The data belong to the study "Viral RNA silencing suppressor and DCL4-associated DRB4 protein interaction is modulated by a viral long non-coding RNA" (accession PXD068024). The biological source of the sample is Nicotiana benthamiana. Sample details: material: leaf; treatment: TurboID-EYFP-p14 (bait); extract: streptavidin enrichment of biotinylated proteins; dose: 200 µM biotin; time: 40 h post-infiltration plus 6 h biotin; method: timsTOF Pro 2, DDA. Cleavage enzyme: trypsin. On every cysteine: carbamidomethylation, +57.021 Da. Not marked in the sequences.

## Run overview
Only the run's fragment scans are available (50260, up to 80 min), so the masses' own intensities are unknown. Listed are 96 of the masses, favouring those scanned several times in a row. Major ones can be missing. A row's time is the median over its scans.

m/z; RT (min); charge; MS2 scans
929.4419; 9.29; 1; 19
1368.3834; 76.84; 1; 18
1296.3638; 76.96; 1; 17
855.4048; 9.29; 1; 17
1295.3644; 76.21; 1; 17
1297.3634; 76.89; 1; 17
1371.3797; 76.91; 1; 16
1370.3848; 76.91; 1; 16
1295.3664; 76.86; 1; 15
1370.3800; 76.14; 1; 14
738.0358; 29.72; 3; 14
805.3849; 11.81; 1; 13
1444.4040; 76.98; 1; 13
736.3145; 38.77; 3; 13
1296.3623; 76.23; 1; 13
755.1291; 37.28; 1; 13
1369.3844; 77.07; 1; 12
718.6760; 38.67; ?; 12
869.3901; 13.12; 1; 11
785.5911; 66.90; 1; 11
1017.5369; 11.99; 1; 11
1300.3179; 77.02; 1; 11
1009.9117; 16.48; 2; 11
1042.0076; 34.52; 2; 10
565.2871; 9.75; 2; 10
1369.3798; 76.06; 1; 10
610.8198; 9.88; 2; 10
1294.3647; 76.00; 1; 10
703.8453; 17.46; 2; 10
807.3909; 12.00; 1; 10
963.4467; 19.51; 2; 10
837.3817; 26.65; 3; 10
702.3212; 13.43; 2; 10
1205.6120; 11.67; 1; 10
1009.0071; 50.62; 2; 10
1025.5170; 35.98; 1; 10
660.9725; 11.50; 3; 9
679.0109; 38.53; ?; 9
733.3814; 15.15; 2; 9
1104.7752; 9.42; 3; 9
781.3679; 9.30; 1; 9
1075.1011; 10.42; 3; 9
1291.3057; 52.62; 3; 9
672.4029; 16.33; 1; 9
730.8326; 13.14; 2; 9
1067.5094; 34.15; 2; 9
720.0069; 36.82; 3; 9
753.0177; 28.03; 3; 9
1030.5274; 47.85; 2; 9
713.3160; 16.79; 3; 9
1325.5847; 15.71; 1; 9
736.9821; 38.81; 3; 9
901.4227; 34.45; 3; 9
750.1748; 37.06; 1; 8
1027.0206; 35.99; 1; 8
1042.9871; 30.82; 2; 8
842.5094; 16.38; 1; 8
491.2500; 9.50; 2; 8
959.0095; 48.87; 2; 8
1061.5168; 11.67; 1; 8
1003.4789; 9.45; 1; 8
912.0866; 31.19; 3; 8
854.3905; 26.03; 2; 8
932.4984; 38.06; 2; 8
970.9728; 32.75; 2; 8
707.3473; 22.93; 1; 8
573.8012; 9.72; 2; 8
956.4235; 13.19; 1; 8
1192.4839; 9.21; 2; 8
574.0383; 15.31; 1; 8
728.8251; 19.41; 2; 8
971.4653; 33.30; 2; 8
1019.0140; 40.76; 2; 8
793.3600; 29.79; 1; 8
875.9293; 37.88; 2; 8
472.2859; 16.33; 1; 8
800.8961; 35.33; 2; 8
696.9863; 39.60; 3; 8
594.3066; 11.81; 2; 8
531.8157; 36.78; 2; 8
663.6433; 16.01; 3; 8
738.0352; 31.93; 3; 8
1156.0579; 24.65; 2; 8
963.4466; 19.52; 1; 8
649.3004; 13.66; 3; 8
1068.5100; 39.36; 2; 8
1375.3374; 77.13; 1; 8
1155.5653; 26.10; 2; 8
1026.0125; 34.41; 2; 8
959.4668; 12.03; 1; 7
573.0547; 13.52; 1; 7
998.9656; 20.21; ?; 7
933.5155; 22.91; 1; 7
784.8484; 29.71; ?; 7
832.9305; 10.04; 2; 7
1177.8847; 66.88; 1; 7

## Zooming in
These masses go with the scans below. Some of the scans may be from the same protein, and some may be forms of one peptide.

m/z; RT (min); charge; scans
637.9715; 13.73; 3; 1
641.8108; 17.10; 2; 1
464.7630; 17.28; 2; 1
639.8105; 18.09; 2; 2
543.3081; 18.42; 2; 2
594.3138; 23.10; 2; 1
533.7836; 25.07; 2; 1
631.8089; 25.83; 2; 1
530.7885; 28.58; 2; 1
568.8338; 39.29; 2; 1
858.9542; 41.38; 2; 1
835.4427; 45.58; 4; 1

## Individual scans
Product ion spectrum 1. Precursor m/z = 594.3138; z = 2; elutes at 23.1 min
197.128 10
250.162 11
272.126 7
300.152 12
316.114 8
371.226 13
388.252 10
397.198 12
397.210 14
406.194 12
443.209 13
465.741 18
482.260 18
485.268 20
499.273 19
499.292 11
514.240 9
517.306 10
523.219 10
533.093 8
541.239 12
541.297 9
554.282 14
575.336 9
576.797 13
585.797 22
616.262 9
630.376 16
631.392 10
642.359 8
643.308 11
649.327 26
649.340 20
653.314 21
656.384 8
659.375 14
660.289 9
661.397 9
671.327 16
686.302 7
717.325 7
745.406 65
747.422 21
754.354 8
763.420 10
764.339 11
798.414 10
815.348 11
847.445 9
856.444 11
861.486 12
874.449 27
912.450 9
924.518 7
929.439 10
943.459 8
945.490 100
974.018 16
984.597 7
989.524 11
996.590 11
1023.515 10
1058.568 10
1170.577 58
Peak annotations: 388.252 = y(3), 517.306 = y(4), 630.376 = y(5), 745.406 = y(6), 874.449 = y(7), 945.490 = y(8), 1058.568 = y(9), 443.209 = b(4), 671.327 = b(6), 371.226 = y(3)-NH3, 499.292 = y(4)-H2O, 856.444 = y(7)-H2O, 653.314 = b(6)-H2O, 1023.515 = b(9)-H2O, 585.797 = precursor-NH3^2, 316.114 = internal-AED
What it could be:
- ELAEDIEQLK: 99%
Source protein: Protein CURVATURE THYLAKOID 1A, chloroplastic (LOC104222951, A0A1U7VXT6, Nicotiana sylvestris)

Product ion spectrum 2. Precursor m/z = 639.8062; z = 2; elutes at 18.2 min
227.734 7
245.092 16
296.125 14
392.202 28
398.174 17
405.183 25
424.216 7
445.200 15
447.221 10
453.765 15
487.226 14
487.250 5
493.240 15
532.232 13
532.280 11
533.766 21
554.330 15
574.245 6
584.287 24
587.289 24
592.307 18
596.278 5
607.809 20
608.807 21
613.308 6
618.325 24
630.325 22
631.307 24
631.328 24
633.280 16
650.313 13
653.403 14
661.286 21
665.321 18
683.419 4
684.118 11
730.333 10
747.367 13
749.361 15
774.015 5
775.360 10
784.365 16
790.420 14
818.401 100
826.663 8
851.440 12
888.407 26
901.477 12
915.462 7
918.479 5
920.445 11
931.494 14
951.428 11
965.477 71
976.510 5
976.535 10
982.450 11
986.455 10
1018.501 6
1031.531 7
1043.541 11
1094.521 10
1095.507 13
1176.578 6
Peak annotations: 618.325 = y(5), 747.367 = y(6), 818.401 = y(7), 965.477 = y(8), 1094.521 = y(9), 596.278 = y(10)^2, 532.232 = b(5), 661.286 = b(6), 888.407 = b(8), 554.330 = y(5)-CH4SO, 730.333 = y(6)-NH3, 901.477 = y(8)-CH4SO, 587.289 = y(10)-H2O^2, 296.125 = b(3)-H2O, 574.245 = internal-PEFAE
What it could be:
- SPEFAEINPM[Oxidation]K: 99%
Source protein: glutathione transferase (LOC104242772, A0A1U7YBI6, Nicotiana sylvestris)

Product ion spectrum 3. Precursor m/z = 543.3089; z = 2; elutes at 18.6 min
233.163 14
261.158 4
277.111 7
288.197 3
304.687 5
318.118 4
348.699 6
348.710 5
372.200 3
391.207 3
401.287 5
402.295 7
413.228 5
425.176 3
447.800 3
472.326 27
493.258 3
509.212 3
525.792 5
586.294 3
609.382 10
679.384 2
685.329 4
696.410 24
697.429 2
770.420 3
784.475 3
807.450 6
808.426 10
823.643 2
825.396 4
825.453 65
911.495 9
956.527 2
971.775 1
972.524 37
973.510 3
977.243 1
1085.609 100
Peak annotations: 401.287 = y(3), 472.326 = y(4), 609.382 = y(5), 696.410 = y(6), 348.710 = y(6)^2, 825.453 = y(7), 413.228 = y(7)^2, 972.524 = y(8), 261.158 = b(2), 685.329 = b(6), 911.495 = b(8), 679.384 = y(6)-NH3, 807.450 = y(7)-H2O, 808.426 = y(7)-NH3, 233.163 = a(2), 1085.609 = precursor, 425.176 = internal-ESHA
What it could be:
- LFESHAILR: 99%
Source protein: glutathione transferase (LOC104242772, A0A1U7YBI6, Nicotiana sylvestris)

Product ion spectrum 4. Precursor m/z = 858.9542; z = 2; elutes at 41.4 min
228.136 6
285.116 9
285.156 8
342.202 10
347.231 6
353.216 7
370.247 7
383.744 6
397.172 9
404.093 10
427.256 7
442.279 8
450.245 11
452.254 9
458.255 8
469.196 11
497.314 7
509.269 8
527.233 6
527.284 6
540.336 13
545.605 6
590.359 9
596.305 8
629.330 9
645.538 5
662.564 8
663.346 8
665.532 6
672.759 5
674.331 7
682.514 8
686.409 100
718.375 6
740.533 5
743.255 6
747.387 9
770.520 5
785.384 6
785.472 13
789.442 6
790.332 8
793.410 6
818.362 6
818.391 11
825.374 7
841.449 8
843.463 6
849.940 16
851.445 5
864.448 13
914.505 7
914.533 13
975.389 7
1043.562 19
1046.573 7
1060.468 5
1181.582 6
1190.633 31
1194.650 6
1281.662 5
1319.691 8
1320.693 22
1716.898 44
Peak annotations: 347.231 = y(3), 686.409 = y(6), 785.472 = y(7), 914.533 = y(8), 1043.562 = y(9), 1190.633 = y(10), 1319.691 = y(11), 228.136 = b(2), 285.156 = b(3), 527.284 = b(5), 458.255 = y(4)-H2O, 793.410 = y(14)-H2O^2, 509.269 = b(5)-H2O, 785.384 = b(7)-H2O, 849.940 = precursor-H2O^2
What it could be:
- LNGIEFEEVPIELSK: 99%
Source protein: glutathione transferase (LOC104242772, A0A1U7YBI6, Nicotiana sylvestris)

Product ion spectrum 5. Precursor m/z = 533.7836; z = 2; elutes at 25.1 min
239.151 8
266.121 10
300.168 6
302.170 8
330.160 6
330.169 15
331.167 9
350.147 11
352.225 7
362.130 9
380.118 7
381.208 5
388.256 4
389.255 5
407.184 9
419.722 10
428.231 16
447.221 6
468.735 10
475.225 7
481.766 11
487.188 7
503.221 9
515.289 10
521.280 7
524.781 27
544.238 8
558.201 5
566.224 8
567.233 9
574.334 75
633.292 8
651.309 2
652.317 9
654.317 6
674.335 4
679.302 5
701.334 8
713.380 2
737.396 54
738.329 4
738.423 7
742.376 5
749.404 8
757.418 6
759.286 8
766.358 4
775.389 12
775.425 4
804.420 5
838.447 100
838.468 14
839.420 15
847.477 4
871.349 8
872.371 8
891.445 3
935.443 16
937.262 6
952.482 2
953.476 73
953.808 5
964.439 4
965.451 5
Peak annotations: 388.256 = y(3), 574.334 = y(4), 737.396 = y(5), 838.447 = y(6), 419.722 = y(6)^2, 953.476 = y(7), 330.169 = b(3), 679.302 = b(5), 468.735 = y(7)-NH3^2, 475.225 = b(4)-H2O, 302.170 = a(3), 651.309 = a(5), 524.781 = precursor-H2O^2, 300.168 = internal-WL, 350.147 = internal-YW, 428.231 = internal-WLQ, 566.224 = internal-DTYW
What it could be:
- IDTYWLQK: 98%
Source protein: glutathione transferase (LOC104242772, A0A1U7YBI6, Nicotiana sylvestris)

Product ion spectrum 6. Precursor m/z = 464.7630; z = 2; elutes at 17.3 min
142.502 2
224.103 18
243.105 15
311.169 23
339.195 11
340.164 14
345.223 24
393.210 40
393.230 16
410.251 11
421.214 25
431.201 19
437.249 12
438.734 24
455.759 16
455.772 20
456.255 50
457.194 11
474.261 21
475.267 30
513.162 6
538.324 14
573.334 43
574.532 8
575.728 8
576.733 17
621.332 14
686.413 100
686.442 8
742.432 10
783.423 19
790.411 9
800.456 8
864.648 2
Peak annotations: 345.223 = y(3), 474.261 = y(4), 573.334 = y(5), 686.413 = y(6), 800.456 = y(7), 243.105 = b(2), 783.423 = y(7)-NH3, 437.249 = b(4)-H2O, 455.759 = precursor-H2O^2, 456.255 = precursor-NH3^2
What it could be:
- QNLVEGLR: 95%
Source protein: Trafficking protein particle complex subunit 10 isoform X1 (LOC104220750, A0A1U7VUF2, Nicotiana sylvestris)

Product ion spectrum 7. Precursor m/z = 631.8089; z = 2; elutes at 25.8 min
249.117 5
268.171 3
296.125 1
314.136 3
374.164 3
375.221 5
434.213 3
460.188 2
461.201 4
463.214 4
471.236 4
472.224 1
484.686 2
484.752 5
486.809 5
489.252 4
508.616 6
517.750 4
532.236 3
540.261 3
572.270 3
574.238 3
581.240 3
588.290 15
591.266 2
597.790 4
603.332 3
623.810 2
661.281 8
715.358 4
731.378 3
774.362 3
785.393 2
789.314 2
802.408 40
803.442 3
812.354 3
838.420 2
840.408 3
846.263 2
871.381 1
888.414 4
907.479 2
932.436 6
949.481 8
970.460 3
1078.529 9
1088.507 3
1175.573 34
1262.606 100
Relative to scan 2, this peptide measures about 15.99 Da lighter. Shared peaks include scan 2's b(5), b(6) and b(8). Shifted by that mass, divided by the ion's charge: that scan's y(6) to 731.378, y(7) to 802.408, y(8) to 949.481, y(9) to 1078.529, y(10)^2 to 588.290.
Peak annotations: 489.252 = y(4), 731.378 = y(6), 802.408 = y(7), 949.481 = y(8), 1078.529 = y(9), 1175.573 = y(10), 588.290 = y(10)^2, 314.136 = b(3), 461.201 = b(4), 532.236 = b(5), 661.281 = b(6), 774.362 = b(7), 888.414 = b(8), 471.236 = y(4)-H2O, 472.224 = y(4)-NH3, 785.393 = y(7)-NH3, 932.436 = y(8)-NH3, 296.125 = b(3)-H2O, 871.381 = b(8)-NH3, 1262.606 = precursor
What it could be:
- SPEFAEINPMK: 99%
Source protein: glutathione transferase (LOC104242772, A0A1U7YBI6, Nicotiana sylvestris)

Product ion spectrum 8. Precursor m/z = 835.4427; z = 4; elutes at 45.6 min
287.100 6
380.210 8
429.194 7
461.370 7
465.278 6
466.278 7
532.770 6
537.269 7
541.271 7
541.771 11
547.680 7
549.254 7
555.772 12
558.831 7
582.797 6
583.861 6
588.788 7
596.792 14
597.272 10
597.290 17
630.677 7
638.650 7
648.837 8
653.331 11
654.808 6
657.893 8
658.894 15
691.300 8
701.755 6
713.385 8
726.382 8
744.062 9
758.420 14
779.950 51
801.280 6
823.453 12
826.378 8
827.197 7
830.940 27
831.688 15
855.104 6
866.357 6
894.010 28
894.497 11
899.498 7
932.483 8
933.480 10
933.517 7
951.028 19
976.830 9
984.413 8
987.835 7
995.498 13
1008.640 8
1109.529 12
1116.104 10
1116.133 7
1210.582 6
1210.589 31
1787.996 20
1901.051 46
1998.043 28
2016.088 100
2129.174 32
Peak annotations: no assignments
What it could be: no confident match

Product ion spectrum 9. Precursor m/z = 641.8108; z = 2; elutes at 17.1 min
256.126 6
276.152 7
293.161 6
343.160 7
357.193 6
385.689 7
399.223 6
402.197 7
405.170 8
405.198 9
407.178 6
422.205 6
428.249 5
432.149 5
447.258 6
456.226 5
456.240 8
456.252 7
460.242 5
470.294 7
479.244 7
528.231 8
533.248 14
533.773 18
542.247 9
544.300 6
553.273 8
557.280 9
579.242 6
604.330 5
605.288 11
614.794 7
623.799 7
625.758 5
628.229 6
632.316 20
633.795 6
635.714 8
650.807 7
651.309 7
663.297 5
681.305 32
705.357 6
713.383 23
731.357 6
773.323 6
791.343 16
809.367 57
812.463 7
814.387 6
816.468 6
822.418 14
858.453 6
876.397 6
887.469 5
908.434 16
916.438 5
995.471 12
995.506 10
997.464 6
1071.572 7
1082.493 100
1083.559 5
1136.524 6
Peak annotations: 276.152 = y(2), 405.198 = y(3), 681.305 = y(5), 809.367 = y(6), 908.434 = y(7), 995.471 = y(8), 1082.493 = y(9), 731.357 = b(7), 1136.524 = b(10), 663.297 = y(5)-H2O, 791.343 = y(6)-H2O, 533.248 = y(9)-NH3^2, 456.240 = b(5)-H2O, 402.197 = internal-SSVQ
What it could be:
- SLSSVQEFEEK: 99%
Source protein: Trafficking protein particle complex subunit 10 isoform X1 (LOC104220750, A0A1U7VUF2, Nicotiana sylvestris)

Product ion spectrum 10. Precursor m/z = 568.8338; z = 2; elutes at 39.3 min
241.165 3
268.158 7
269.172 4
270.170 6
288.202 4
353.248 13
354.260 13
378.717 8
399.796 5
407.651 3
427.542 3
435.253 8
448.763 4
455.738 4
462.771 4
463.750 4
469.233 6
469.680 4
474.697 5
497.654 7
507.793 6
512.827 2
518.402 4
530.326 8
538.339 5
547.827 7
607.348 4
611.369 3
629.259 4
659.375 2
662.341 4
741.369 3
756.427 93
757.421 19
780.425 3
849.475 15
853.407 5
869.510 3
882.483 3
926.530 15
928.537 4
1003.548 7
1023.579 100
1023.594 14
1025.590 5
Peak annotations: 288.202 = y(2), 530.326 = y(4), 659.375 = y(5), 756.427 = y(6), 378.717 = y(6)^2, 869.510 = y(7), 435.253 = y(7)^2, 926.530 = y(8), 1023.579 = y(9), 607.348 = b(6), 849.475 = b(8), 469.233 = internal-PELE
What it could be:
- IPGLPELELR: 99%
Source protein: LOW QUALITY PROTEIN: UDP-glycosyltransferase 74F2-like (LOC104216726, A0A1U7VAT8, Nicotiana sylvestris)

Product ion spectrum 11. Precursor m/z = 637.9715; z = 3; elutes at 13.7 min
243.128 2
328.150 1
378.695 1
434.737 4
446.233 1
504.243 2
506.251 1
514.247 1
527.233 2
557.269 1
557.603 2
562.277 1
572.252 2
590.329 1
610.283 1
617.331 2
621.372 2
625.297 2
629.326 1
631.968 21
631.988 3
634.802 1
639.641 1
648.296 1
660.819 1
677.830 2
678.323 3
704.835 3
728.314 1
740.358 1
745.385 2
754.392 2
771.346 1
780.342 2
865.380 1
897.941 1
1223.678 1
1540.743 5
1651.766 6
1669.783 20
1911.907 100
Peak annotations: 504.243 = y(4), 617.331 = y(5), 754.392 = y(6), 677.830 = y(11)^2, 1540.743 = y(13), 1669.783 = y(14), 557.269 = y(14)^3, 648.296 = b(11)^2, 704.835 = b(12)^2, 740.358 = b(13)^2, 1651.766 = y(14)-H2O, 631.968 = precursor-H2O^3, 1911.907 = precursor, 557.603 = y(14)^3 iso1
What it could be:
- EIEGEDTRDLHLAEER: 90%
Source protein: Polyadenylate-binding protein-interacting protein 3-like isoform X1 (LOC104220305, A0A1U7VNG8, Nicotiana sylvestris)

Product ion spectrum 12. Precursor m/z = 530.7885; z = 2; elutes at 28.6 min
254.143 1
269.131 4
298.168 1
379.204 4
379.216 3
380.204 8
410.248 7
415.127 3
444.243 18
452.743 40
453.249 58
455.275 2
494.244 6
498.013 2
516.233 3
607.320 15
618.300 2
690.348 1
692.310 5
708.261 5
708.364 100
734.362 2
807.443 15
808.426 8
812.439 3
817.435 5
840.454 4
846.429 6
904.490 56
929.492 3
Peak annotations: 379.204 = y(3), 494.244 = y(4), 607.320 = y(5), 708.364 = y(6), 807.443 = y(7), 904.490 = y(8), 452.743 = y(8)^2, 690.348 = y(6)-H2O, 444.243 = y(8)-NH3^2
What it could be:
- GVPVTLDGFR: 99%
Source protein: Polyadenylate-binding protein-interacting protein 3-like isoform X1 (LOC104220305, A0A1U7VNG8, Nicotiana sylvestris)

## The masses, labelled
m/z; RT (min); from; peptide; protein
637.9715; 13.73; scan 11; EIEGEDTRDLHLAEER; Polyadenylate-binding protein-interacting protein 3-like isoform X1 (A0A1U7VNG8)
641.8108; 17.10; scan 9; SLSSVQEFEEK; Trafficking protein particle complex subunit 10 isoform X1 (A0A1U7VUF2)
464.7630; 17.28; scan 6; QNLVEGLR; Trafficking protein particle complex subunit 10 isoform X1 (A0A1U7VUF2)
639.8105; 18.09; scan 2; SPEFAEINPM[Oxidation]K; glutathione transferase (A0A1U7YBI6)
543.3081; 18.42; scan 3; LFESHAILR; glutathione transferase (A0A1U7YBI6)
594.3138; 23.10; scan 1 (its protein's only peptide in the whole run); ELAEDIEQLK; Protein CURVATURE THYLAKOID 1A, chloroplastic (A0A1U7VXT6) (rests on one peptide)
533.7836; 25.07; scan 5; IDTYWLQK; glutathione transferase (A0A1U7YBI6)
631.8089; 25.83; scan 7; SPEFAEINPMK; glutathione transferase (A0A1U7YBI6)
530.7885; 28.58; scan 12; GVPVTLDGFR; Polyadenylate-binding protein-interacting protein 3-like isoform X1 (A0A1U7VNG8)
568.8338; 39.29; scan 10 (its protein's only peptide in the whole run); IPGLPELELR; LOW QUALITY PROTEIN: UDP-glycosyltransferase 74F2-like (A0A1U7VAT8) (rests on one peptide)
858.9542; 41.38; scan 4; LNGIEFEEVPIELSK; glutathione transferase (A0A1U7YBI6)
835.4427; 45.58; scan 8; unassigned; -

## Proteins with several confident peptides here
- Scans 2, 3, 4, 5 and 7: 4 peptides of glutathione transferase (LOC104242772, A0A1U7YBI6, Nicotiana sylvestris). These scans cover residues 23-37, 42-52, 64-72 and 147-154 of its 236 residues.
- Scans 6 and 9: 2 peptides of Trafficking protein particle complex subunit 10 isoform X1 (LOC104220750, A0A1U7VUF2, Nicotiana sylvestris). These scans cover residues 552-562 and 949-956 of its 1253 residues.
- Scans 11 and 12: 2 peptides of Polyadenylate-binding protein-interacting protein 3-like isoform X1 (LOC104220305, A0A1U7VNG8, Nicotiana sylvestris). These scans cover residues 139-148 and 248-263 of its 630 residues.